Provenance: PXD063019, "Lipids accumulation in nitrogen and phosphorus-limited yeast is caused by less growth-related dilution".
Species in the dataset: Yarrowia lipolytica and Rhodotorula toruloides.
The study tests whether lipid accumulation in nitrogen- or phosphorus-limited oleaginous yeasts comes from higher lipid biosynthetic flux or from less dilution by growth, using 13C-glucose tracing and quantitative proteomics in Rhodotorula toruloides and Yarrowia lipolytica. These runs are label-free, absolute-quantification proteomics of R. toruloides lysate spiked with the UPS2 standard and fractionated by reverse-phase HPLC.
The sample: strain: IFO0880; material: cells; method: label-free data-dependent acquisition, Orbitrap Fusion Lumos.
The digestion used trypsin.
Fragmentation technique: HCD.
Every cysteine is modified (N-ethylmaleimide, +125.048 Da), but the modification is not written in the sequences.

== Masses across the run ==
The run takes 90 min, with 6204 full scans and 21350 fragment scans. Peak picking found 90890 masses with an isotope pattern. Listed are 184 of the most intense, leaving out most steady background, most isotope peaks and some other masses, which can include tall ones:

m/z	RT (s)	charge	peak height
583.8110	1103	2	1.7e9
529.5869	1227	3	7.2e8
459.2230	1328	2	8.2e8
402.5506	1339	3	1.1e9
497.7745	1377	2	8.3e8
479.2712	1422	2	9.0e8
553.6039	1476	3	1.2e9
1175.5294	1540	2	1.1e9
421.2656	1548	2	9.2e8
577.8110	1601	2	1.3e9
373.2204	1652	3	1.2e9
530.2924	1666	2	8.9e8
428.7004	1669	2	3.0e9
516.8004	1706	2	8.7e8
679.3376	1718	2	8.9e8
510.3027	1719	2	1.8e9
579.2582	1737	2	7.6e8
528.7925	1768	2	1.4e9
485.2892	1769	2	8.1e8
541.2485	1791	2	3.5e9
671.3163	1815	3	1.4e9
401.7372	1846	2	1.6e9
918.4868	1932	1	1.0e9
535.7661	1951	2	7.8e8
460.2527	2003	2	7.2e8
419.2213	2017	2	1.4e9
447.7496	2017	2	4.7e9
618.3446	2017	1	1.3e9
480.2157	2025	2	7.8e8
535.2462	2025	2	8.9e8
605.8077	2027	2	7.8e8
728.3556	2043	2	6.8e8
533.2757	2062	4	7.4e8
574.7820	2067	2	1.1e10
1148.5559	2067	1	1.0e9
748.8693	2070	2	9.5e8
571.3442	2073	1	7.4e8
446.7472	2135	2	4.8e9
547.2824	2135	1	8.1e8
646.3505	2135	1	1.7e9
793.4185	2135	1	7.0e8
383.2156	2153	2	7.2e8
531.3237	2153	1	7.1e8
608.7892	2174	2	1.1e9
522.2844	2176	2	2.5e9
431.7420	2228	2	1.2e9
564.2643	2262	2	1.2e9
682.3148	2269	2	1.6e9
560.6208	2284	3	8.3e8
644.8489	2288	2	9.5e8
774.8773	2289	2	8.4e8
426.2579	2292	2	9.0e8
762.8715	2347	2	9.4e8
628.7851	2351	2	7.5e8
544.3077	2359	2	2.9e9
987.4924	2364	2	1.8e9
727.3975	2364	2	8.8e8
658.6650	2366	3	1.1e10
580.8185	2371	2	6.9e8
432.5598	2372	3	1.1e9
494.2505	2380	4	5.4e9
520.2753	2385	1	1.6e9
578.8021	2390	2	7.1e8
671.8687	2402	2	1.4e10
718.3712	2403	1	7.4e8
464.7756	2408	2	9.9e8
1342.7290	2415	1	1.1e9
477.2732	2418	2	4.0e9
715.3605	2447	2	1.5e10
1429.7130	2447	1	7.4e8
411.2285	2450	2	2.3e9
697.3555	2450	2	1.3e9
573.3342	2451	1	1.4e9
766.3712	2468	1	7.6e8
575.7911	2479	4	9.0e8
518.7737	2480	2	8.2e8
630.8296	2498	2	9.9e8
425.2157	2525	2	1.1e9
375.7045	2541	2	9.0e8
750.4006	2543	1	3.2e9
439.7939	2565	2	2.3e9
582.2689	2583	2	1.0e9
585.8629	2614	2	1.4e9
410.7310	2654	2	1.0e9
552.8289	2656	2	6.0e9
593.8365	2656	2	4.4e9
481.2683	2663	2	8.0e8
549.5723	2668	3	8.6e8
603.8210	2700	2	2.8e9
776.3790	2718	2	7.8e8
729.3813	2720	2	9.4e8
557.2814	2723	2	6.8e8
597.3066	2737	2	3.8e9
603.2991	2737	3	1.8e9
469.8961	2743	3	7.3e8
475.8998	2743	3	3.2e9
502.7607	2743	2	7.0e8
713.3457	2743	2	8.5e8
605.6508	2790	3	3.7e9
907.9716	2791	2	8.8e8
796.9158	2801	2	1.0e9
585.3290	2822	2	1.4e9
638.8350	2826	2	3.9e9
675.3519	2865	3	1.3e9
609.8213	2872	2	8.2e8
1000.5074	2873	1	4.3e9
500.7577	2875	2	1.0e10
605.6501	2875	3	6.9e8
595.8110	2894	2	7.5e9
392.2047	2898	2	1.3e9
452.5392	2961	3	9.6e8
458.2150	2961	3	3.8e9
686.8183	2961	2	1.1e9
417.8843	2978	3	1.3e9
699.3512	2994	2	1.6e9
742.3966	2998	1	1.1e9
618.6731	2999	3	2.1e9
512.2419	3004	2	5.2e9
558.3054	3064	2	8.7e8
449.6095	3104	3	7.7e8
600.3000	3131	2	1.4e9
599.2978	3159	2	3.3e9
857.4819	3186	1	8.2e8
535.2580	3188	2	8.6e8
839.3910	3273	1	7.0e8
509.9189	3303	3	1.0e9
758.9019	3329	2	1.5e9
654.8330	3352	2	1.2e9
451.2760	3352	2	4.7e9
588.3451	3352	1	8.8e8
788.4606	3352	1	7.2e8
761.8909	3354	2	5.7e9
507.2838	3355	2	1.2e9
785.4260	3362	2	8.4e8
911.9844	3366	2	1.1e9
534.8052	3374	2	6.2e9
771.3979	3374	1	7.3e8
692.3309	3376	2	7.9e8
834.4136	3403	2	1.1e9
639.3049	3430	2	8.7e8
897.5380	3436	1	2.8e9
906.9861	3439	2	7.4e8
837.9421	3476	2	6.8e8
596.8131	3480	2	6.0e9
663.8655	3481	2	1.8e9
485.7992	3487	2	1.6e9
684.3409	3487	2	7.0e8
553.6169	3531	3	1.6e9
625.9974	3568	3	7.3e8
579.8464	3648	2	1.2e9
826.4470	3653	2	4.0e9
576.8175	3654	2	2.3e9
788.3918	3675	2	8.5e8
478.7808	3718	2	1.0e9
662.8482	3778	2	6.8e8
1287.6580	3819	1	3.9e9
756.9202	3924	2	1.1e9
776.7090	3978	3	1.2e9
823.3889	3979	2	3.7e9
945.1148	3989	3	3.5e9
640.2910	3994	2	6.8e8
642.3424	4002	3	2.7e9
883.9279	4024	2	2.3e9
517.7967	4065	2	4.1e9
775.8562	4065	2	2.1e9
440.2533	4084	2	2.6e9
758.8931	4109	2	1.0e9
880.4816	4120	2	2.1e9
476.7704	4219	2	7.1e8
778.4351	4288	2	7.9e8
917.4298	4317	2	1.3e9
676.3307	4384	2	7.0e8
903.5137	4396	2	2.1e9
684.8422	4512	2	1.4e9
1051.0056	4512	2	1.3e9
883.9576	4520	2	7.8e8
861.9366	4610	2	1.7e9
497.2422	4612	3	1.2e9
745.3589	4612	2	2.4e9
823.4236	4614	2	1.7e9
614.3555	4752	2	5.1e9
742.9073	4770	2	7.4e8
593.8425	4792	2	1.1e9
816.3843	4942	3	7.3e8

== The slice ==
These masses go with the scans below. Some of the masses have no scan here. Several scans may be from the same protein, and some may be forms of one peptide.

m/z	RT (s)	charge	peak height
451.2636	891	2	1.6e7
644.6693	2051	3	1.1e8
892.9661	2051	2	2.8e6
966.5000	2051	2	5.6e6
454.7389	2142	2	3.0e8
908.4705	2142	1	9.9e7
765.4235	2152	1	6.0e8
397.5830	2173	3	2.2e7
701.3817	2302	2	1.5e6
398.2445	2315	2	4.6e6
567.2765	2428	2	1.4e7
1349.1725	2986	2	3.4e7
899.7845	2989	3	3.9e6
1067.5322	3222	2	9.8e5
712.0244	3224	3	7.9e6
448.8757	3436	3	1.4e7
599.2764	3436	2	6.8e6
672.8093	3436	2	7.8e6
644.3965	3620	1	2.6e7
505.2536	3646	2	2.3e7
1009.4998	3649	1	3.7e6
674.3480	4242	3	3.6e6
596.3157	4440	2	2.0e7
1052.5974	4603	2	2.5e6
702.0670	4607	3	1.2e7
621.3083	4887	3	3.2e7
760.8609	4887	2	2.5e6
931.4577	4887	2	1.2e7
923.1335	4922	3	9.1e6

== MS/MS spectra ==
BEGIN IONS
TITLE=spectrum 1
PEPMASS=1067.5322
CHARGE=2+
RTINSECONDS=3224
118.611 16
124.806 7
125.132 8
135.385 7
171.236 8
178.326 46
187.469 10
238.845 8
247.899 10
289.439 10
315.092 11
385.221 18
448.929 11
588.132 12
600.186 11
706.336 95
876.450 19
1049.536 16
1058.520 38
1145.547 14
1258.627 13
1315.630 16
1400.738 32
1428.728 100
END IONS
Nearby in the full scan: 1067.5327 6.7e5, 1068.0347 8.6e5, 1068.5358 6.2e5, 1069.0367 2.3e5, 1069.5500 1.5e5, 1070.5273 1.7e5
Top candidate: RIDSGLGSETELGLPGSGSSSK
Confidence in the match: 60%
Could also be: none
From: BY PROTMAP: gi|472581548|gb|EMS19282.1| C-5 sterol desaturase [Rhodosporidium toruloides NP11] gi|647396999|emb|CDR39766.1| RHTO0S04e08988g1_1 [Rhodosporidium toruloides] (FGENESH: predicted gene_1.362, A0A0K3CBI5), if the peptide is right
Fragment ions:
  385.221 b3
  706.336 y8
  876.450 y10
  1058.520 precursor-H2O 2+
  1145.547 b11
  1258.627 b12
  1315.630 b13
  1400.738 a14
  1428.728 b14

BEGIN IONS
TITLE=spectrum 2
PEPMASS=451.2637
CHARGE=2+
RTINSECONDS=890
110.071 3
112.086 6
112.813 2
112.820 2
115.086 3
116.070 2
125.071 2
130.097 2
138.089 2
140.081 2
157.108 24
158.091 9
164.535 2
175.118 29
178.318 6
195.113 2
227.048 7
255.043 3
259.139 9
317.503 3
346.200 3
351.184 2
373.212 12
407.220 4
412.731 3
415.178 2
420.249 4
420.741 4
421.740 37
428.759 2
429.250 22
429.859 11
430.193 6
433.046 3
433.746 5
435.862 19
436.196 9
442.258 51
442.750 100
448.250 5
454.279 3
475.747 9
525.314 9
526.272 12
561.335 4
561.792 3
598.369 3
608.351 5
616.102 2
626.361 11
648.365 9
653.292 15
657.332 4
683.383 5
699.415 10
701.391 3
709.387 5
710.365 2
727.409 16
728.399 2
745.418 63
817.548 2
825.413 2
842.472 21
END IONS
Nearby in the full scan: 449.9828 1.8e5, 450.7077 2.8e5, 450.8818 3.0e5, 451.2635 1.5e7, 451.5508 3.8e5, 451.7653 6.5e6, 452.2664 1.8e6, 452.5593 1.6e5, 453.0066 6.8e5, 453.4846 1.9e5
Top candidate: RPSIATTR
Confidence in the match: 99%
Could also be: none
From: NAD dependent oxidoreductase (Rt10032_c08g3437, A0A511KGB8)
Fragment ions:
  112.086 imm R-NH3
  157.108 y1-H2O
  158.091 y1-NH3
  175.118 y1
  259.139 y2-NH3
  373.212 y7 2+
  442.258 precursor-H2O 2+
  442.750 precursor-NH3 2+
  448.250 y4
  454.279 b4
  525.314 b5
  561.335 y5
  598.369 a6
  608.351 b6-H2O
  626.361 b6
  648.365 y6
  699.415 a7
  727.409 b7
  728.399 y7-NH3
  745.418 y7

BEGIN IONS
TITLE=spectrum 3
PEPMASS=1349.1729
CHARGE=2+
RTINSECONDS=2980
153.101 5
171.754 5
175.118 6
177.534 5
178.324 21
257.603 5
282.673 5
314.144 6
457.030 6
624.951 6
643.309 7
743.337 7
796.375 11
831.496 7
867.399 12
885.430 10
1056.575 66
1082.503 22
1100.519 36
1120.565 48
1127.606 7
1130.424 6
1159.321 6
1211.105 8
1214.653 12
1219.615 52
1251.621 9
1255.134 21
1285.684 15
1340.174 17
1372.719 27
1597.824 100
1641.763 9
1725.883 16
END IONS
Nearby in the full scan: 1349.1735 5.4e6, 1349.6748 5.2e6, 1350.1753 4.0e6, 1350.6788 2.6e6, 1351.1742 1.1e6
Top candidate: STAPTPSTAASQPGASASAPGAGSAASALVR
Confidence in the match: 90%
Could also be: none
From: FGENESH: predicted gene_8.231 protein (FGENESH: predicted gene_8.231, A0A0K3CJ44)
Fragment ions:
  175.118 y1
  796.375 b9-H2O
  885.430 b10
  1056.575 y12
  1082.503 b12-H2O
  1100.519 b12
  1120.565 y26 2+
  1127.606 y13
  1211.105 y28-NH3 2+
  1214.653 y14
  1219.615 y28 2+
  1255.134 y29 2+
  1285.684 y15
  1340.174 precursor-H2O 2+
  1372.719 y16
  1597.824 y19
  1641.763 b19
  1725.883 y20

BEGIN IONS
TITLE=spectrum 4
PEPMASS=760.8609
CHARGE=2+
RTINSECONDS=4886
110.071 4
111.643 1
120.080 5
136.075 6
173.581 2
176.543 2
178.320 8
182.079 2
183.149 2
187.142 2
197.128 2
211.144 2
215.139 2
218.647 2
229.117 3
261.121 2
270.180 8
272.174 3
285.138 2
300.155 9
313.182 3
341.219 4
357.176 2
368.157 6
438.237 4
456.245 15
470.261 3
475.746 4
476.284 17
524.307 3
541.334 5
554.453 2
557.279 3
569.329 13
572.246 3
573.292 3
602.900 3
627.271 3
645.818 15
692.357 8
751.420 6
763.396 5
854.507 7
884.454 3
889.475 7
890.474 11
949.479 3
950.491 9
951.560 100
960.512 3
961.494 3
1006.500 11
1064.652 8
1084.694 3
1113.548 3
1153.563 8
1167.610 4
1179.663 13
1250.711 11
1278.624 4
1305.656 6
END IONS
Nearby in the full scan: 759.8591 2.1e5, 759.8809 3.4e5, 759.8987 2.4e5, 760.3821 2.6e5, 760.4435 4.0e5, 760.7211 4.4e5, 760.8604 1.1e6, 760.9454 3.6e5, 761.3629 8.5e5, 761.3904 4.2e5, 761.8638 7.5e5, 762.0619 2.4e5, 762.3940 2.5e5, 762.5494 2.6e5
Top candidate: TEHFGWAPETFAK
Confidence in the match: 99%
Could also be: none
From: RHTO0S06e05336g1_1 (RHTO0S_06e05336g, A0A061B248)
Fragment ions:
  110.071 imm H
  120.080 imm F
  368.157 b3
  572.246 b5
  645.818 y11 2+
  692.357 y6
  763.396 y7
  949.479 y8
  1006.500 y9
  1153.563 y10

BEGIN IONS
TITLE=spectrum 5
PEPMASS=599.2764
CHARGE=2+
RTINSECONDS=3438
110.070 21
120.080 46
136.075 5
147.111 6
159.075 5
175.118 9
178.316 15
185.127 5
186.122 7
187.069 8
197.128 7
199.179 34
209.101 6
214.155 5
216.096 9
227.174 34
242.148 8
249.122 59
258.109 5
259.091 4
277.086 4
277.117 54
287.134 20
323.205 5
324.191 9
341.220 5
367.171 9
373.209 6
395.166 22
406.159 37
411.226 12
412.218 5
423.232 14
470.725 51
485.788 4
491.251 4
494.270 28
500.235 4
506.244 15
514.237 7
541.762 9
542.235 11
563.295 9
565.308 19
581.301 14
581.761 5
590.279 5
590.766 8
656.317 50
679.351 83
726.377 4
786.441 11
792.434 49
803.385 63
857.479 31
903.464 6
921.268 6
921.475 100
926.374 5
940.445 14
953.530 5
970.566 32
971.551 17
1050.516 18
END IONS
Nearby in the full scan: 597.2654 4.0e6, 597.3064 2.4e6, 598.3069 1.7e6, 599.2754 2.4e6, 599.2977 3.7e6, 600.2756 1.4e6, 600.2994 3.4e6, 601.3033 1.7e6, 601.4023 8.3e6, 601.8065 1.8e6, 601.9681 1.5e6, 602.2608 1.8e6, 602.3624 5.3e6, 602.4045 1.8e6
Top candidate: DAAHFGVCPR
Confidence in the match: 99%
Could also be: none
From: Casein kinase II subunit beta (AAT19DRAFT_9920, A0A2T0A1E3)
Fragment ions:
  110.070 imm H
  120.080 imm F
  159.075 a2
  175.118 y1
  187.069 b2
  258.109 b3
  367.171 a4
  395.166 b4
  470.725 y7 2+
  506.244 y8 2+
  514.237 a5
  541.762 y9 2+
  542.235 b5
  590.766 precursor-NH3 2+
  656.317 y5
  803.385 y6
  926.374 b8
  940.445 y7

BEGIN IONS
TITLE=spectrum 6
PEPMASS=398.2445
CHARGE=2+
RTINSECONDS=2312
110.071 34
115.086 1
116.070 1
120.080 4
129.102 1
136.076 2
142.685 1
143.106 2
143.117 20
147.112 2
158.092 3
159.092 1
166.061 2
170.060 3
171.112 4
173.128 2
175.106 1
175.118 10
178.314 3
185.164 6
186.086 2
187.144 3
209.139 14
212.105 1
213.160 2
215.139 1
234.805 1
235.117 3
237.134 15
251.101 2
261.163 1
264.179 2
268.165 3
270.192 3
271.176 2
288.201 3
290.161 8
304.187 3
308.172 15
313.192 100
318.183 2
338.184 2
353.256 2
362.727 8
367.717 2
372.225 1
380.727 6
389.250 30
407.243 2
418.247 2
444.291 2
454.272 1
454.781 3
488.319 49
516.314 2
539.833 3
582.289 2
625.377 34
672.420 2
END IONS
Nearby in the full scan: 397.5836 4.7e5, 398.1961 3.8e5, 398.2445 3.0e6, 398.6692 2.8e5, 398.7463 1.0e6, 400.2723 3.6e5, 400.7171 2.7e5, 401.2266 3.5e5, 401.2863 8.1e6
Top candidate: AVHVTIR
Confidence in the match: 99%
Could also be: none
From: Ribosomal protein L5 domain-containing protein (AAT19DRAFT_16754, A0A2T0A4C1)
Fragment ions:
  110.071 imm H
  143.117 a2
  158.092 y1-NH3
  171.112 b2
  175.118 y1
  187.144 internal TI-CO
  209.139 internal VH-CO
  215.139 internal TI
  237.134 internal VH
  270.192 y2-H2O
  271.176 y2-NH3
  288.201 y2
  290.161 b3-H2O
  304.187 y5-H2O 2+
  308.172 b3
  313.192 y5 2+
  338.184 internal HVT
  362.727 y6 2+
  372.225 y3-NH3
  389.250 y3
  407.243 b4
  488.319 y4
  625.377 y5

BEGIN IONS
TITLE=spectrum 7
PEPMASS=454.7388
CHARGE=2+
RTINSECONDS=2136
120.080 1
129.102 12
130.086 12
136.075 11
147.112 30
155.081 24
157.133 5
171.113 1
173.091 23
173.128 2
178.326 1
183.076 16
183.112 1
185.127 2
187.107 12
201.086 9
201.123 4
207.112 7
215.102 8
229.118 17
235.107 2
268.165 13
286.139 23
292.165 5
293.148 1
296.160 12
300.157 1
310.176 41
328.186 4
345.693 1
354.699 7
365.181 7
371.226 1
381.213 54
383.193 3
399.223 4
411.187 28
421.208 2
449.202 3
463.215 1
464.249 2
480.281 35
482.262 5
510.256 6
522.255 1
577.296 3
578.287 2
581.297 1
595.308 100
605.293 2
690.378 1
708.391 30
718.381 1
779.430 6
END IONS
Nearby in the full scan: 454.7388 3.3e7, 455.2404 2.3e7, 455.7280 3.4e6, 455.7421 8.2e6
Top candidate: EAIDVAYK
Confidence in the match: 99%
Could also be: none
From: Histidine biosynthesis trifunctional protein (AAT19DRAFT_11646, A0A2S9ZW91)
Fragment ions:
  129.102 y1-H2O
  130.086 y1-NH3
  136.075 imm Y
  147.112 y1
  157.133 internal AI-CO
  171.113 internal VA
  173.091 a2
  183.076 b2-H2O
  185.127 internal AI
  187.107 internal DV-CO
  201.086 b2
  201.123 internal ID-CO
  207.112 internal AY-CO
  215.102 internal DV
  229.118 internal ID
  235.107 internal AY
  286.139 internal DVA
  292.165 y2-H2O
  293.148 y2-NH3
  296.160 b3-H2O
  300.157 internal AID
  310.176 y2
  328.186 internal IDV
  345.693 y6-H2O 2+
  354.699 y6 2+
  381.213 y3
  399.223 internal AIDV
  411.187 b4-H2O
  449.202 internal DVAY
  480.281 y4
  510.256 b5-H2O
  577.296 y5-H2O
  578.287 y5-NH3
  581.297 b6-H2O
  595.308 y5
  690.378 y6-H2O
  708.391 y6
  779.430 y7

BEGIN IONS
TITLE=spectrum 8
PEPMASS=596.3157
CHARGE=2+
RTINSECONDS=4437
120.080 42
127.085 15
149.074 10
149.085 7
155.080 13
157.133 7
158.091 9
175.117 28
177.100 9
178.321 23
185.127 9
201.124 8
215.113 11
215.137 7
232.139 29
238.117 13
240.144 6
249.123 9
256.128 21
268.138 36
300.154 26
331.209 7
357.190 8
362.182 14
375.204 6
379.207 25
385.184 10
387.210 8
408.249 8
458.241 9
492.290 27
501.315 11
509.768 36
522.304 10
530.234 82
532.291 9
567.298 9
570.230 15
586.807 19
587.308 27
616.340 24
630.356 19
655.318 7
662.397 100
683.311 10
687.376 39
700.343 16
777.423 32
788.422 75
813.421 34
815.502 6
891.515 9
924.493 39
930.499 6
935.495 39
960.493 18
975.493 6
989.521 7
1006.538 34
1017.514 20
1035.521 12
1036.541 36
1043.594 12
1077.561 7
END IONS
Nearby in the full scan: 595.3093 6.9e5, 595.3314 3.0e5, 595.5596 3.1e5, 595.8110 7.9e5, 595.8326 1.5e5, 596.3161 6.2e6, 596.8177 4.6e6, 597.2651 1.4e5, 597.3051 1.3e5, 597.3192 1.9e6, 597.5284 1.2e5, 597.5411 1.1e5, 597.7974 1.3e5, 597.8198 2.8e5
Top candidate: [Gln->pyro-Glu]-QRFDGILFGR
Confidence in the match: 99%
Could also be: none
From: Ribosomal protein L5 domain-containing protein (AAT19DRAFT_16754, A0A2T0A4C1)
Fragment ions:
  120.080 imm F
  158.091 y1-NH3
  175.117 y1
  215.113 y2-NH3
  232.139 y2
  240.144 a2
  268.138 b2
  362.182 y3-NH3
  379.207 y3
  387.210 a3
  492.290 y4
  530.234 b4
  532.291 y9-NH3 2+
  570.230 b5-NH3
  587.308 precursor-H2O 2+
  662.397 y6
  683.311 b6-NH3
  700.343 b6
  777.423 y7
  813.421 b7
  924.493 y8
  960.493 b8
  989.521 a9
  1017.514 b9

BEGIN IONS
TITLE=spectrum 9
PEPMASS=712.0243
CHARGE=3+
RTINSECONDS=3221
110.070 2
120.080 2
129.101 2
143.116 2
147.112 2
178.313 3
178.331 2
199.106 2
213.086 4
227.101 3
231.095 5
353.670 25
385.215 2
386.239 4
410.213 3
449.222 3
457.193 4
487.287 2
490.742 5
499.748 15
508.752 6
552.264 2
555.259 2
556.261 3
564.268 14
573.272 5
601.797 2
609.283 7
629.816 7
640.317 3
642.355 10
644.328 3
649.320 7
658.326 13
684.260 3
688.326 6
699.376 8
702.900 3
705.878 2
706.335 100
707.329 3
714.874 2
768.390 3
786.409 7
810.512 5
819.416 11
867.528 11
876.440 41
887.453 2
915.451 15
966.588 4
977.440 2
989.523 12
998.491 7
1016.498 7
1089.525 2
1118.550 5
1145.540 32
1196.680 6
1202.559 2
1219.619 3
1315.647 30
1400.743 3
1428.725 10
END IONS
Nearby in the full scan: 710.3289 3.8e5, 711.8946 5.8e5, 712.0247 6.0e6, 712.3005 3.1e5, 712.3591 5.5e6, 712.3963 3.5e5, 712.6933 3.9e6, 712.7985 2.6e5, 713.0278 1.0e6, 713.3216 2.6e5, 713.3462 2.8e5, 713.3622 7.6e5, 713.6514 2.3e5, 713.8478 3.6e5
Top candidate: RIDSGLGSETELGLPGSGSSSK
Confidence in the match: 99%
Could also be: none
From: BY PROTMAP: gi|472581548|gb|EMS19282.1| C-5 sterol desaturase [Rhodosporidium toruloides NP11] gi|647396999|emb|CDR39766.1| RHTO0S04e08988g1_1 [Rhodosporidium toruloides] (FGENESH: predicted gene_1.362, A0A0K3CBI5)
Fragment ions:
  129.101 y1-H2O
  147.112 y1
  213.086 internal ET-H2O
  231.095 internal ET
  353.670 y8 2+
  385.215 b3
  410.213 y9 2+
  449.222 b9-H2O 2+
  499.748 b10-H2O 2+
  508.752 b10 2+
  552.264 y6
  564.268 b11-H2O 2+
  573.272 b11 2+
  601.797 y13-NH3 2+
  609.283 y7
  629.816 b12 2+
  642.355 b6
  649.320 b13-H2O 2+
  658.326 b13 2+
  688.326 y8-H2O
  699.376 b7
  706.335 y8
  714.874 b14 2+
  768.390 b8-H2O
  786.409 b8
  819.416 y9
  876.440 y10
  887.453 a9
  915.451 b9
  989.523 y11
  998.491 b10-H2O
  1016.498 b10
  1145.540 b11
  1219.619 y13
  1315.647 b13
  1400.743 a14
  1428.725 b14

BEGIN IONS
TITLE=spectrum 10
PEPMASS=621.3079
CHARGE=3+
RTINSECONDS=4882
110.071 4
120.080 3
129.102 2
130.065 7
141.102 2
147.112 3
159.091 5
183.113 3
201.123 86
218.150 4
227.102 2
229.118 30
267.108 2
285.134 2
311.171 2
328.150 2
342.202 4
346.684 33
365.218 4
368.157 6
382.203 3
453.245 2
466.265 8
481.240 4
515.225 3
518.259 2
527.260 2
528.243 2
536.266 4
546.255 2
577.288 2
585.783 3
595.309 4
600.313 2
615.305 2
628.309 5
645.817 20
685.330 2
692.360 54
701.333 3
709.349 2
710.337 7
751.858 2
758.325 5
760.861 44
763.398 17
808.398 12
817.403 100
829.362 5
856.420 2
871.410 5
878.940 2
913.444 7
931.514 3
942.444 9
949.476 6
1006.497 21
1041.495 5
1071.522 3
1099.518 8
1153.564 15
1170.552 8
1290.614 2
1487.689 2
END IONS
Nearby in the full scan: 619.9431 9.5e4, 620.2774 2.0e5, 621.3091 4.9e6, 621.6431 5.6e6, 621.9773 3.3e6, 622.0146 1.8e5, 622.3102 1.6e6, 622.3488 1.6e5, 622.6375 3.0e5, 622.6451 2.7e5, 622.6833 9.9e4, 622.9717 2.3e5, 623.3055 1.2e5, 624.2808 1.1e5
Against scan 4, this peptide measures about 341.19 Da heavier. The two peak together, so the shorter may have broken off the longer in the ion source. Shared peaks include that scan's y6, y7, y8, y9, y10 and y11 2+. Moved by the same mass: that scan's b3 to 709.349 (b6 here), b5 to 913.444 (b8 here).
Top candidate: DLLTEHFGWAPETFAK
Confidence in the match: 99%
Could also be: none
From: RHTO0S06e05336g1_1 (RHTO0S_06e05336g, A0A061B248)
Fragment ions:
  110.071 imm H
  120.080 imm F
  129.102 y1-H2O
  147.112 y1
  159.091 imm W
  183.113 y3 2+
  201.123 a2
  218.150 y2
  227.102 internal PE
  229.118 b2
  267.108 internal EH
  285.134 internal HF
  328.150 internal PET
  342.202 b3
  346.684 y6 2+
  365.218 y3
  368.157 internal TEH
  382.203 y7 2+
  466.265 y4
  481.240 internal LTEH
  515.225 internal TEHF
  546.255 internal PETFA
  577.288 y10 2+
  585.783 b10 2+
  595.309 y5
  615.305 precursor-H2O 3+
  645.817 y11 2+
  692.360 y6
  701.333 y12-H2O 2+
  709.349 b6
  710.337 y12 2+
  751.858 y13-H2O 2+
  760.861 y13 2+
  763.398 y7
  808.398 y14-H2O 2+
  817.403 y14 2+
  856.420 b7
  913.444 b8
  949.476 y8
  1006.497 y9
  1071.522 a9
  1099.518 b9
  1153.564 y10
  1170.552 b10
  1290.614 y11

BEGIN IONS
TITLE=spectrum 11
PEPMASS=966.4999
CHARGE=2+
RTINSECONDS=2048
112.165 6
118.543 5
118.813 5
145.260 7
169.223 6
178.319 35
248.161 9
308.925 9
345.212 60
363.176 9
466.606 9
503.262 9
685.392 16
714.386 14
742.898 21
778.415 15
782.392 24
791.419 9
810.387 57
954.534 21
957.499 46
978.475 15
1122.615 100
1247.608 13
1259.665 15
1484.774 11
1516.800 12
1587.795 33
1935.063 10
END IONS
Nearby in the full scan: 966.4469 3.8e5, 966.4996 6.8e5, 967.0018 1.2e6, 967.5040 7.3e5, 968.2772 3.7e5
Top candidate: FGATAGPAHPAPATPATAPTK
Confidence in the match: 90%
Could also be: none
From: FGENESH: predicted gene_8.231 protein (FGENESH: predicted gene_8.231, A0A0K3CJ44)
Fragment ions:
  248.161 y2
  345.212 y3
  363.176 internal GPAH
  685.392 y7
  714.386 y15 2+
  742.898 y16 2+
  778.415 y17 2+
  782.392 a9
  810.387 b9
  954.534 y10
  957.499 precursor-H2O 2+
  978.475 b11
  1122.615 y12
  1247.608 b14
  1259.665 y13
  1484.774 y16
  1587.795 b18

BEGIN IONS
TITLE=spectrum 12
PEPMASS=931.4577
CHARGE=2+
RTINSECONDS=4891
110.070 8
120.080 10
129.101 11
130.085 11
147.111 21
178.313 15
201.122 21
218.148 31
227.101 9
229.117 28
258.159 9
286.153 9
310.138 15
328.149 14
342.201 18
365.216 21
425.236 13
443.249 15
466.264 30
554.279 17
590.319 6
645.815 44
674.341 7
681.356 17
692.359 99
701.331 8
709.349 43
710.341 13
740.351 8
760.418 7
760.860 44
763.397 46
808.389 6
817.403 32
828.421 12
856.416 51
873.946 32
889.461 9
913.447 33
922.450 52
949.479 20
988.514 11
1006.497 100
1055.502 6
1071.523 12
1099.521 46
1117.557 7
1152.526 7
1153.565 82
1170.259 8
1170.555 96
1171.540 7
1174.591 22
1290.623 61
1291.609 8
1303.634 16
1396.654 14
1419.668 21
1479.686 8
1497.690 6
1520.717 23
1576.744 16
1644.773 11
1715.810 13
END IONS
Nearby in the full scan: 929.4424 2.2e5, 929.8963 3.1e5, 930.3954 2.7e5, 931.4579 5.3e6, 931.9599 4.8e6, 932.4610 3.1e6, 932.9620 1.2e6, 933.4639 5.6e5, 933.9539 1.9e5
The same neutral mass as scan 10, in a different charge state and at about the same time. The peaks in common include that scan's y8, y9, y10, y11, y11 2+, y12 2+, y13 2+ and y14 2+.
Top candidate: DLLTEHFGWAPETFAK
Confidence in the match: 99%
Could also be: none
From: RHTO0S06e05336g1_1 (RHTO0S_06e05336g, A0A061B248)
Fragment ions:
  110.070 imm H
  120.080 imm F
  129.101 y1-H2O
  130.085 y1-NH3
  147.111 y1
  201.122 a2
  218.148 y2
  227.101 internal PE
  229.117 b2
  310.138 internal PET-H2O
  328.149 internal PET
  342.201 b3
  365.216 y3
  425.236 b4-H2O
  443.249 b4
  466.264 y4
  554.279 b5-H2O
  645.815 y11 2+
  674.341 y6-H2O
  681.356 a6
  692.359 y6
  701.331 y12-H2O 2+
  709.349 b6
  710.341 y12 2+
  740.351 b13-H2O 2+
  760.860 y13 2+
  763.397 y7
  808.389 y14-H2O 2+
  817.403 y14 2+
  828.421 a7
  856.416 b7
  873.946 y15 2+
  913.447 b8
  922.450 precursor-H2O 2+
  949.479 y8
  1006.497 y9
  1071.523 a9
  1099.521 b9
  1153.565 y10
  1170.555 b10
  1290.623 y11
  1396.654 b12
  1419.668 y12
  1479.686 b13-H2O
  1497.690 b13
  1520.717 y13
  1644.773 b14
  1715.810 b15

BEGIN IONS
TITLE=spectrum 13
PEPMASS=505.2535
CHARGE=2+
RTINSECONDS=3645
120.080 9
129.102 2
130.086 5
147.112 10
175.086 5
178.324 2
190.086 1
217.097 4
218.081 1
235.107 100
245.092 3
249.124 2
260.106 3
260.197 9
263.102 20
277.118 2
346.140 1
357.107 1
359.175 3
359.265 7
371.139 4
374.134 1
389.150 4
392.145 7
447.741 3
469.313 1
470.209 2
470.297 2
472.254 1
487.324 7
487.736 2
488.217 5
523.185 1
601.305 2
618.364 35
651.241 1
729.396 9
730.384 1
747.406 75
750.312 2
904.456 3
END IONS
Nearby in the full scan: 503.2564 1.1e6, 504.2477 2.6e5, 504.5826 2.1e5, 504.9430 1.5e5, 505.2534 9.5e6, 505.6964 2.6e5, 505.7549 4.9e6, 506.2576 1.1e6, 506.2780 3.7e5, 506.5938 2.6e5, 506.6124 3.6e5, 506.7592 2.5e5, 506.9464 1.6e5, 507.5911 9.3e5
Top candidate: DFEMQVLK
Confidence in the match: 99%
Could also be: none
From: NAD dependent oxidoreductase (Rt10032_c08g3437, A0A511KGB8)
Fragment ions:
  120.080 imm F
  129.102 y1-H2O
  130.086 y1-NH3
  147.112 y1
  235.107 a2
  245.092 b2-H2O
  249.124 internal FE-CO
  260.106 internal MQ
  260.197 y2
  263.102 b2
  277.118 internal FE
  359.175 internal MQV
  359.265 y3
  371.139 internal EMQ-H2O
  374.134 b3-H2O
  389.150 internal EMQ
  392.145 b3
  447.741 y7 2+
  469.313 y4-H2O
  470.297 y4-NH3
  487.324 y4
  488.217 internal EMQV
  523.185 b4
  618.364 y5
  651.241 b5
  729.396 y6-H2O
  730.384 y6-NH3
  747.406 y6
  750.312 b6

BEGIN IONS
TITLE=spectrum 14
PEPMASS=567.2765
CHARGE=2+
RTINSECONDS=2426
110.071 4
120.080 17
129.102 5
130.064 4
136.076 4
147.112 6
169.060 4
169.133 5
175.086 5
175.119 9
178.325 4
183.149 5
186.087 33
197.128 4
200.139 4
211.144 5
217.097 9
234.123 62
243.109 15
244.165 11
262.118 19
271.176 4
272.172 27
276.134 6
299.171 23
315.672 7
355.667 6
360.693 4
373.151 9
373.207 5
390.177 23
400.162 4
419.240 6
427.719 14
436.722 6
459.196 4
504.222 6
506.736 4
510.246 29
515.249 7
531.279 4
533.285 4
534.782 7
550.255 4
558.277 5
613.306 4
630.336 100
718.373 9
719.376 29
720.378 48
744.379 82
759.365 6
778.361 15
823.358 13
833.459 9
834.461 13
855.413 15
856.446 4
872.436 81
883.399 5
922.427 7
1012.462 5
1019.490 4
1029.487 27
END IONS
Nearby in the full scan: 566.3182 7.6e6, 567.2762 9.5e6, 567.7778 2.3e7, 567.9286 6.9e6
Top candidate: NFQNPNFPR
Confidence in the match: 99%
Could also be: none
From: FGENESH: predicted gene_8.231 protein (FGENESH: predicted gene_8.231, A0A0K3CJ44)
Fragment ions:
  120.080 imm F
  175.119 y1
  234.123 a2
  243.109 internal QN
  262.118 b2
  272.172 y2
  276.134 internal FQ
  315.672 y5 2+
  373.151 b3-NH3
  390.177 b3
  419.240 y3
  436.722 y7 2+
  504.222 b4
  533.285 y4
  558.277 precursor-H2O 2+
  613.306 y5-NH3
  630.336 y5
  744.379 y6
  855.413 y7-NH3
  872.436 y7

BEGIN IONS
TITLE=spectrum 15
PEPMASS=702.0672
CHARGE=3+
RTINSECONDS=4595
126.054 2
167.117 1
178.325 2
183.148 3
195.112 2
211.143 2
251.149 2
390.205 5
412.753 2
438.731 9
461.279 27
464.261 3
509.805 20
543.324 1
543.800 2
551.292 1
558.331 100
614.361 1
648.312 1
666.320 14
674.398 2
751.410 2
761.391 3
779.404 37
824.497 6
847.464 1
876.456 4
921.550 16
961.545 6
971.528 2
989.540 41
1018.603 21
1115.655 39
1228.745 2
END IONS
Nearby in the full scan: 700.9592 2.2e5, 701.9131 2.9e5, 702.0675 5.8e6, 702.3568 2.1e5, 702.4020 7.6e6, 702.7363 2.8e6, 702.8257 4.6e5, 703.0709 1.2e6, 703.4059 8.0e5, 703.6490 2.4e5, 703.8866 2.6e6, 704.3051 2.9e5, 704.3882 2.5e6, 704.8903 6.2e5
Top candidate: HLAAASDLPLPPPPLATVPAR
Confidence in the match: 99%
Could also be: none
From: Casein kinase II subunit beta (AAT19DRAFT_9920, A0A2T0A1E3)
Fragment ions:
  167.117 internal PP-CO
  183.148 internal LP-CO
  195.112 internal PP
  211.143 internal LP
  251.149 b2
  390.205 b8 2+
  412.753 y8 2+
  438.731 b9 2+
  461.279 y9 2+
  464.261 b5
  509.805 y10 2+
  543.324 y5
  543.800 b11 2+
  551.292 b6
  558.331 y11 2+
  614.361 y6
  648.312 b7-H2O
  666.320 b7
  751.410 a8
  761.391 b8-H2O
  779.404 b8
  824.497 y8
  876.456 b9
  921.550 y9
  961.545 a10
  971.528 b10-H2O
  989.540 b10
  1018.603 y10
  1115.655 y11
  1228.745 y12

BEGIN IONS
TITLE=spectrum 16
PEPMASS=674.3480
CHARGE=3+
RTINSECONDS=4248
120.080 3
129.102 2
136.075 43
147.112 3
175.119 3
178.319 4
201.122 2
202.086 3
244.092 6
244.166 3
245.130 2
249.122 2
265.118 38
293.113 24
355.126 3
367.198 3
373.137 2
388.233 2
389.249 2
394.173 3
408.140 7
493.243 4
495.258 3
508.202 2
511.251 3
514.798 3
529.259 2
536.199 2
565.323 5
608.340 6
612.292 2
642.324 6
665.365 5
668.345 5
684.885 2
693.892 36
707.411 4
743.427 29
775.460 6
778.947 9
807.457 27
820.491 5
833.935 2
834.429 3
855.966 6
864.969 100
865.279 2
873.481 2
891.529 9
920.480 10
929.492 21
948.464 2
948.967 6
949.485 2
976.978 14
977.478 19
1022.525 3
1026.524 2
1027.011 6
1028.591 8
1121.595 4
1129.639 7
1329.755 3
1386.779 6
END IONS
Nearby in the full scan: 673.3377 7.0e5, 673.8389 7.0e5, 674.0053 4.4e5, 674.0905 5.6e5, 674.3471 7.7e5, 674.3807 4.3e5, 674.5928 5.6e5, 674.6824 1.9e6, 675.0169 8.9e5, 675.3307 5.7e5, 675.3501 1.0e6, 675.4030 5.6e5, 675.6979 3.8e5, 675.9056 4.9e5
Top candidate: YEN[Deamidated]GAVGSLTHALVLQGYK
Confidence in the match: 99%
Could also be: none
From: NAD dependent oxidoreductase (Rt10032_c08g3437, A0A511KGB8)
Fragment ions:
  129.102 y1-H2O
  136.075 imm Y
  147.112 y1
  201.122 internal SL
  244.092 internal N[Deamidated]GA
  265.118 a2
  293.113 b2
  367.198 y3
  373.137 internal EN[Deamidated]GA
  408.140 b3
  495.258 y4
  508.202 a5
  514.798 y9 2+
  536.199 b5
  565.323 y10 2+
  608.340 y5
  668.345 precursor-H2O 3+
  684.885 y13-H2O 2+
  693.892 y13 2+
  707.411 y6
  743.427 y14 2+
  778.947 y15 2+
  807.457 y16 2+
  820.491 y7
  855.966 y17-H2O 2+
  864.969 y17 2+
  891.529 y8
  920.480 y18-H2O 2+
  929.492 y18 2+
  1028.591 y9
  1129.639 y10
  1329.755 y12
  1386.779 y13

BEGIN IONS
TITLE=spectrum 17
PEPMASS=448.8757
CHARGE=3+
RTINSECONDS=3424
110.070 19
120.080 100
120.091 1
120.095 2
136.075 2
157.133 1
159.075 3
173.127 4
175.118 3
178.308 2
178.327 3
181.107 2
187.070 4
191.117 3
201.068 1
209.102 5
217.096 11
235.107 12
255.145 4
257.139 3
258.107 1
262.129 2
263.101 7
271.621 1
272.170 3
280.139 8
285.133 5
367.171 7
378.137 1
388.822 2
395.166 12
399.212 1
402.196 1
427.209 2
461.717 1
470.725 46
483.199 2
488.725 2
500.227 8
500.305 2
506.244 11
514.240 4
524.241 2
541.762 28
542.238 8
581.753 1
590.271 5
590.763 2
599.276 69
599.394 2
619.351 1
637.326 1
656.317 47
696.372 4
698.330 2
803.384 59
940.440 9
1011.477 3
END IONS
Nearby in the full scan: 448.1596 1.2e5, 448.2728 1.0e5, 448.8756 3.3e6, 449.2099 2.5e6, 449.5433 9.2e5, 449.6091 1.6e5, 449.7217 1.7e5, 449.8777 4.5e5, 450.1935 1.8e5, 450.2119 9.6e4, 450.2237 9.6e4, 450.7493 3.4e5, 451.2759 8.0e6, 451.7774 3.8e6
Compared with scan 5, this peptide measures about 147.07 Da heavier. The two peak together, so the shorter may have broken off the longer in the ion source. The peaks in common include that scan's y1, y5, y6, y7, y7 2+, y8 2+ and y9 2+. Moved by the same mass: that scan's b4 to 542.238 (b5 here).
Top candidate: FDAAHFGVCPR
Confidence in the match: 99%
Could also be: none
From: Casein kinase II subunit beta (AAT19DRAFT_9920, A0A2T0A1E3)
Fragment ions:
  110.070 imm H
  120.080 imm F
  159.075 internal DA-CO
  175.118 y1
  181.107 internal AH-CO
  187.070 internal DA
  209.102 internal AH
  235.107 a2
  255.145 y2-NH3
  257.139 internal HF-CO
  258.107 internal DAA
  263.101 b2
  271.621 b5 2+
  272.170 y2
  280.139 internal AAH
  285.133 internal HF
  395.166 internal DAAH
  402.196 y6 2+
  427.209 internal AAHF
  470.725 y7 2+
  483.199 y3-NH3
  500.227 y3
  506.244 y8 2+
  514.240 a5
  541.762 y9 2+
  542.238 b5
  590.271 y10-H2O 2+
  590.763 y10-NH3 2+
  599.276 y10 2+
  656.317 y5
  803.384 y6
  940.440 y7
  1011.477 y8

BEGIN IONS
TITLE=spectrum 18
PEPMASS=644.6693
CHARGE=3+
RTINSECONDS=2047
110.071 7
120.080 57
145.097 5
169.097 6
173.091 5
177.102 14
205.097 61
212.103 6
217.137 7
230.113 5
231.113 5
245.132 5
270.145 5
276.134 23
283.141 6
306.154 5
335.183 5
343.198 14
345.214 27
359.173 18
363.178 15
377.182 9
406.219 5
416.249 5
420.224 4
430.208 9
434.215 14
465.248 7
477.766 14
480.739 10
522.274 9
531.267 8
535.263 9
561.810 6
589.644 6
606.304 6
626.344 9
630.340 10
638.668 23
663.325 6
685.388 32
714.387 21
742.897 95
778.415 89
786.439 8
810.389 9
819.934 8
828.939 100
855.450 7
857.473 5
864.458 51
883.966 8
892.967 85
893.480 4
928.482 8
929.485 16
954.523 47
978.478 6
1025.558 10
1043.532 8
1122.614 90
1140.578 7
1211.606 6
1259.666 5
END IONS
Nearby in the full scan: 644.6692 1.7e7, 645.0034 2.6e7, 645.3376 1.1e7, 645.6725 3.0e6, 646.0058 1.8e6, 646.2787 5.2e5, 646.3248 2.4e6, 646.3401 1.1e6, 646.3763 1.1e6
Same neutral mass as scan 11, at another charge and at about the same time. The peaks in common include scan 11's y3, y7, y10, y12, y13, y15 2+, y16 2+ and y17 2+.
Top candidate: FGATAGPAHPAPATPATAPTK
Confidence in the match: 99%
Could also be: none
From: FGENESH: predicted gene_8.231 protein (FGENESH: predicted gene_8.231, A0A0K3CJ44)
Fragment ions:
  110.071 imm H
  120.080 imm F
  145.097 internal AT-CO
  169.097 internal PA
  173.091 internal AT
  177.102 a2
  205.097 b2
  212.103 internal GAT-H2O
  230.113 internal GAT
  270.145 internal PAT
  276.134 b3
  306.154 internal PAH
  343.198 y7 2+
  345.214 y3
  359.173 b4-H2O
  363.178 internal GPAH
  377.182 b4
  416.249 y4
  430.208 b5-H2O
  477.766 y10 2+
  480.739 b11-H2O 2+
  561.810 y12 2+
  630.340 y13 2+
  638.668 precursor-H2O 3+
  685.388 y7
  714.387 y15 2+
  742.897 y16 2+
  778.415 y17 2+
  786.439 y8
  810.389 b9
  819.934 y18-H2O 2+
  828.939 y18 2+
  855.450 y19-H2O 2+
  857.473 y9
  864.458 y19 2+
  883.966 y20-H2O 2+
  892.967 y20 2+
  954.523 y10
  978.478 b11
  1025.558 y11
  1122.614 y12
  1259.666 y13

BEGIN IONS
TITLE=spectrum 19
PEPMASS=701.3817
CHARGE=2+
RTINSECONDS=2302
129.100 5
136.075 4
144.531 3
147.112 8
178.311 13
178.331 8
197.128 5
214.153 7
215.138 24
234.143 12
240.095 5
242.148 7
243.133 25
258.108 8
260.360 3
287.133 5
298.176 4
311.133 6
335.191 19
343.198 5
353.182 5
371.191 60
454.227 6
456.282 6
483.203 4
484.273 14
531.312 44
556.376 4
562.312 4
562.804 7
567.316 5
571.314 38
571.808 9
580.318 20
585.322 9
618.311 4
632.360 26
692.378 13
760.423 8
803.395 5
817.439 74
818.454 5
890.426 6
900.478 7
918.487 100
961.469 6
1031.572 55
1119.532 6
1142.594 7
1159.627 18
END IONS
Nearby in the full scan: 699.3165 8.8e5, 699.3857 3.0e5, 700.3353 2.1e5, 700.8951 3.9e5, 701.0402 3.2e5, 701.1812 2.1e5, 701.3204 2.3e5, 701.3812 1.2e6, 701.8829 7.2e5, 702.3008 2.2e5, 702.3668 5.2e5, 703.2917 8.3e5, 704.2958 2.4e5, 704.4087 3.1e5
Top candidate: LEQLTGQTPVTSK
Confidence in the match: 99%
Could also be: none
From: Ribosomal protein L5 domain-containing protein (AAT19DRAFT_16754, A0A2T0A4C1)
Fragment ions:
  129.100 y1-H2O
  147.112 y1
  197.128 internal PV
  214.153 internal QL-CO
  215.138 a2
  234.143 y2
  240.095 internal EQ-H2O
  242.148 internal QL
  243.133 b2
  258.108 internal EQ
  287.133 internal TGQ
  298.176 internal TPV
  335.191 y3
  343.198 a3
  353.182 b3-H2O
  371.191 b3
  456.282 a4
  484.273 b4
  531.312 y5
  567.316 b5-H2O
  571.314 y11-H2O 2+
  571.808 y11-NH3 2+
  580.318 y11 2+
  585.322 b5
  632.360 y6
  692.378 precursor-H2O 2+
  760.423 y7
  817.439 y8
  900.478 y9-H2O
  918.487 y9
  1031.572 y10
  1142.594 y11-NH3
  1159.627 y11

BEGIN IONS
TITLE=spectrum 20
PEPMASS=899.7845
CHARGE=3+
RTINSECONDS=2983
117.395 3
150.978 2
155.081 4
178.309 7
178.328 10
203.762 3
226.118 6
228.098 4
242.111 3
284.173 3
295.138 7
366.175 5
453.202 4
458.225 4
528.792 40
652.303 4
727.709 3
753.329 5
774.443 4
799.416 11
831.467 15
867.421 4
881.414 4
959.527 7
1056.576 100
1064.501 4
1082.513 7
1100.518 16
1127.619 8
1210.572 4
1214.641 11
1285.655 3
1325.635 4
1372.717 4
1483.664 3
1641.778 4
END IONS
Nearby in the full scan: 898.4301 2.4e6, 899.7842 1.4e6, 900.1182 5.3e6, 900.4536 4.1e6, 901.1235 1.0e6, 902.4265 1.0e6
The same neutral mass as scan 3, in a different charge state and at about the same time. Recurring here: scan 3's b12, b19, y12, y13, y14 and y16.
Top candidate: STAPTPSTAASQPGASASAPGAGSAASALVR
Confidence in the match: 90%
Could also be: none
From: FGENESH: predicted gene_8.231 protein (FGENESH: predicted gene_8.231, A0A0K3CJ44)
Fragment ions:
  155.081 internal PG
  226.118 internal QP
  242.111 b3-H2O
  458.225 b5
  528.792 y12 2+
  774.443 y8
  799.416 y19 2+
  831.467 y9
  867.421 b10-H2O
  959.527 y11
  1056.576 y12
  1082.513 b12-H2O
  1100.518 b12
  1127.619 y13
  1214.641 y14
  1325.635 b15
  1372.717 y16
  1641.778 b19

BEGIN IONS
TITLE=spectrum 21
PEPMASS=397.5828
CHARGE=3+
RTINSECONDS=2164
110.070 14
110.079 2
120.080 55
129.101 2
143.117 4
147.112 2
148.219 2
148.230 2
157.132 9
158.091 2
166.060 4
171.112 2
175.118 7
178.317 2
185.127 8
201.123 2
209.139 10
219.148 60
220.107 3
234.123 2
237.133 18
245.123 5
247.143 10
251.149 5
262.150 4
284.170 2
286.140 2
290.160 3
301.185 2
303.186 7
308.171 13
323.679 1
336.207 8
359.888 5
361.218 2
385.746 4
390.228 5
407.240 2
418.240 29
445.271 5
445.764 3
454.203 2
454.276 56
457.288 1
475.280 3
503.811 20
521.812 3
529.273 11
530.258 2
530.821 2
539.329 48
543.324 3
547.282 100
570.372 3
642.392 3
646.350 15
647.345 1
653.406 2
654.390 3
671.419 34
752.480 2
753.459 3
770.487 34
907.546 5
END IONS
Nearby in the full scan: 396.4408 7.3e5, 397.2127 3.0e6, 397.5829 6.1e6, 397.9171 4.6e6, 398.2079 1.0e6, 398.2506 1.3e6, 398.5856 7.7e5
Top candidate: IAVHVTIRGPK
Confidence in the match: 99%
Could also be: none
From: Ribosomal protein L5 domain-containing protein (AAT19DRAFT_16754, A0A2T0A4C1)
Fragment ions:
  110.070 imm H
  129.101 y1-H2O
  147.112 y1
  157.132 a2
  185.127 b2
  301.185 y3
  303.186 y8 3+
  308.171 internal AVH
  336.207 y9 3+
  359.888 y10 3+
  385.746 y7 2+
  407.240 internal AVHV
  445.271 y8-H2O 2+
  445.764 y8-NH3 2+
  454.276 y8 2+
  457.288 y4
  503.811 y9 2+
  530.821 y10-NH3 2+
  539.329 y10 2+
  570.372 y5
  653.406 y6-H2O
  654.390 y6-NH3
  671.419 y6
  752.480 y7-H2O
  753.459 y7-NH3
  770.487 y7
  907.546 y8

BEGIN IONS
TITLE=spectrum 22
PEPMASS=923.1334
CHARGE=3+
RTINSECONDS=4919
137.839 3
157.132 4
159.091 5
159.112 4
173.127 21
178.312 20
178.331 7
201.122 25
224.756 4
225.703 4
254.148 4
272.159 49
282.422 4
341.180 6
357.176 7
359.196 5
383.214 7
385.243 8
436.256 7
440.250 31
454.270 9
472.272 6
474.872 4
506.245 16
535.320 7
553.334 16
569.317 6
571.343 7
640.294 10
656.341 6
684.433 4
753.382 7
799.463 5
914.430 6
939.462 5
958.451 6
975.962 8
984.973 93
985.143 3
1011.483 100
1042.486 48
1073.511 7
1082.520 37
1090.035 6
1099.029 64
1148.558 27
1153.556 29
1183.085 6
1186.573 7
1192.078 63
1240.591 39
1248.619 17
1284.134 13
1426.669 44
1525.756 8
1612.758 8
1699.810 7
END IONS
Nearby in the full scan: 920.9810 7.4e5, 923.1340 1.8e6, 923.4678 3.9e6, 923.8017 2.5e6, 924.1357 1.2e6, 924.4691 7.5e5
Top candidate: SLALSVLDPTASSVWSAAPEESSVHAR
Confidence in the match: 99%
Could also be: none
From: FGENESH: predicted gene_8.231 protein (FGENESH: predicted gene_8.231, A0A0K3CJ44)
Fragment ions:
  159.091 imm W
  173.127 a2
  201.122 b2
  254.148 b3-H2O
  272.159 b3
  357.176 internal PTAS
  383.214 y3
  385.243 b4
  454.270 b5-H2O
  472.272 b5
  506.245 y9 2+
  553.334 b6-H2O
  569.317 y5
  571.343 b6
  656.341 y6
  684.433 b7
  914.430 y8
  975.962 y19-H2O 2+
  984.973 y19 2+
  1011.483 y9
  1042.486 y20 2+
  1082.520 y10
  1099.029 y21 2+
  1148.558 y22 2+
  1153.556 y11
  1192.078 y23 2+
  1240.591 y12
  1248.619 y24 2+
  1284.134 y25 2+
  1426.669 y13
  1612.758 y15
  1699.810 y16

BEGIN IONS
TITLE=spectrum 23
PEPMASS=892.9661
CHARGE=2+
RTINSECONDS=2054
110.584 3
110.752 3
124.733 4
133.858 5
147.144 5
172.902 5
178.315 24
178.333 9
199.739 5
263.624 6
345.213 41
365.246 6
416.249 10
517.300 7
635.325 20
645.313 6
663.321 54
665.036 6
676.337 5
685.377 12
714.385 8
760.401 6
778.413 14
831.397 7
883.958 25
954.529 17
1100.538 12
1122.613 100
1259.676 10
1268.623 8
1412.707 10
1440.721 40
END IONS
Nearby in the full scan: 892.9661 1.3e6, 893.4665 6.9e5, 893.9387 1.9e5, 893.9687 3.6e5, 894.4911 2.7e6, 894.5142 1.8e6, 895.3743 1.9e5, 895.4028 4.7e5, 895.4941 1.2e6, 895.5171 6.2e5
Against scan 11, this peptide measures about 147.07 Da lighter. The two peak together, so the shorter may have broken off the longer in the ion source. Shared peaks include that scan's y3, y10, y12, y13, y15 2+ and y17 2+. Shifted by that mass: that scan's b9 to 663.321 (b8 here), b14 to 1100.538 (b13 here), b18 to 1440.721 (b17 here).
Top candidate: GATAGPAHPAPATPATAPTK
Confidence in the match: 90%
Could also be: none
From: FGENESH: predicted gene_8.231 protein (FGENESH: predicted gene_8.231, A0A0K3CJ44)
Fragment ions:
  345.213 y3
  416.249 y4
  517.300 y5
  635.325 a8
  645.313 b8-H2O
  663.321 b8
  676.337 b16-H2O 2+
  714.385 y15 2+
  778.413 y17 2+
  883.958 precursor-H2O 2+
  954.529 y10
  1100.538 b13
  1122.613 y12
  1259.676 y13
  1268.623 b15
  1440.721 b17

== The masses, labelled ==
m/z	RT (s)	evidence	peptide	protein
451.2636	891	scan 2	RPSIATTR	NAD dependent oxidoreductase (A0A511KGB8)
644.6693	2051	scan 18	FGATAGPAHPAPATPATAPTK	FGENESH: predicted gene_8.231 protein (A0A0K3CJ44)
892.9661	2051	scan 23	GATAGPAHPAPATPATAPTK	FGENESH: predicted gene_8.231 protein (A0A0K3CJ44)
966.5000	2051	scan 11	FGATAGPAHPAPATPATAPTK	FGENESH: predicted gene_8.231 protein (A0A0K3CJ44)
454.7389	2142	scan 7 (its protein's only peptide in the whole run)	EAIDVAYK	Histidine biosynthesis trifunctional protein (A0A2S9ZW91) (rests on one peptide)
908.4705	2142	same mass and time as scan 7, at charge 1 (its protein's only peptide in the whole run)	EAIDVAYK	Histidine biosynthesis trifunctional protein (A0A2S9ZW91) (rests on one peptide)
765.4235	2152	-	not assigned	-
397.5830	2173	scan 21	IAVHVTIRGPK	Ribosomal protein L5 domain-containing protein (A0A2T0A4C1)
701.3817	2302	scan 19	LEQLTGQTPVTSK	Ribosomal protein L5 domain-containing protein (A0A2T0A4C1)
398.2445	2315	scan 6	AVHVTIR	Ribosomal protein L5 domain-containing protein (A0A2T0A4C1)
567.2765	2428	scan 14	NFQNPNFPR	FGENESH: predicted gene_8.231 protein (A0A0K3CJ44)
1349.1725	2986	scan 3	STAPTPSTAASQPGASASAPGAGSAASALVR	FGENESH: predicted gene_8.231 protein (A0A0K3CJ44)
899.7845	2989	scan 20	STAPTPSTAASQPGASASAPGAGSAASALVR	FGENESH: predicted gene_8.231 protein (A0A0K3CJ44)
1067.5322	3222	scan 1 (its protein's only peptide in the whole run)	RIDSGLGSETELGLPGSGSSSK (uncertain)	BY PROTMAP: gi|472581548|gb|EMS19282.1| C-5 sterol desaturase [Rhodosporidium toruloides NP11] gi|647396999|emb|CDR39766.1| RHTO0S04e08988g1_1 [Rhodosporidium toruloides] (A0A0K3CBI5), if the peptide is right (rests on one peptide)
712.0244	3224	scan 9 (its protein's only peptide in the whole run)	RIDSGLGSETELGLPGSGSSSK	BY PROTMAP: gi|472581548|gb|EMS19282.1| C-5 sterol desaturase [Rhodosporidium toruloides NP11] gi|647396999|emb|CDR39766.1| RHTO0S04e08988g1_1 [Rhodosporidium toruloides] (A0A0K3CBI5) (rests on one peptide)
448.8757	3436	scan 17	FDAAHFGVCPR	Casein kinase II subunit beta (A0A2T0A1E3)
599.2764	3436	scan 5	DAAHFGVCPR	Casein kinase II subunit beta (A0A2T0A1E3)
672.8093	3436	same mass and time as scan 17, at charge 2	FDAAHFGVCPR	Casein kinase II subunit beta (A0A2T0A1E3)
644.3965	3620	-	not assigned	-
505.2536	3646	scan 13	DFEMQVLK	NAD dependent oxidoreductase (A0A511KGB8)
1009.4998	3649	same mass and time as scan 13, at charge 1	DFEMQVLK	NAD dependent oxidoreductase (A0A511KGB8)
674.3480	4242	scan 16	YEN[Deamidated]GAVGSLTHALVLQGYK	NAD dependent oxidoreductase (A0A511KGB8)
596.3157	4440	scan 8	[Gln->pyro-Glu]-QRFDGILFGR	Ribosomal protein L5 domain-containing protein (A0A2T0A4C1)
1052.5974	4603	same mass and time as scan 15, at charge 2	HLAAASDLPLPPPPLATVPAR	Casein kinase II subunit beta (A0A2T0A1E3)
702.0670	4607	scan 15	HLAAASDLPLPPPPLATVPAR	Casein kinase II subunit beta (A0A2T0A1E3)
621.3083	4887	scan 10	DLLTEHFGWAPETFAK	RHTO0S06e05336g1_1 (A0A061B248)
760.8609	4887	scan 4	TEHFGWAPETFAK	RHTO0S06e05336g1_1 (A0A061B248)
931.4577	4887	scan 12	DLLTEHFGWAPETFAK	RHTO0S06e05336g1_1 (A0A061B248)
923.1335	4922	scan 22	SLALSVLDPTASSVWSAAPEESSVHAR	FGENESH: predicted gene_8.231 protein (A0A0K3CJ44)

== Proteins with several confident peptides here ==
- Scans 2, 13 and 16: 3 peptides of NAD dependent oxidoreductase (Rt10032_c08g3437, A0A511KGB8). These scans cover residues 19-26, 146-153 and 308-326 of its 439 residues.
- Scans 3, 11, 14, 18, 20, 22 and 23: 5 peptides of FGENESH: predicted gene_8.231 protein (FGENESH: predicted gene_8.231, A0A0K3CJ44). These scans cover residues 255-285, 730-750, 1044-1052 and 1274-1300 of its 1976 residues.
- Scans 4, 10 and 12: 2 peptides of RHTO0S06e05336g1_1 (RHTO0S_06e05336g, A0A061B248). These scans cover residues 17-32 of its 288 residues.
- Scans 5, 15 and 17: 3 peptides of Casein kinase II subunit beta (AAT19DRAFT_9920, A0A2T0A1E3). These scans cover residues 164-174 and 455-475 of its 489 residues.
- Scans 6, 8, 19 and 21: 4 peptides of Ribosomal protein L5 domain-containing protein (AAT19DRAFT_16754, A0A2T0A4C1). These scans cover residues 40-52, 68-78 and 168-177 of its 177 residues.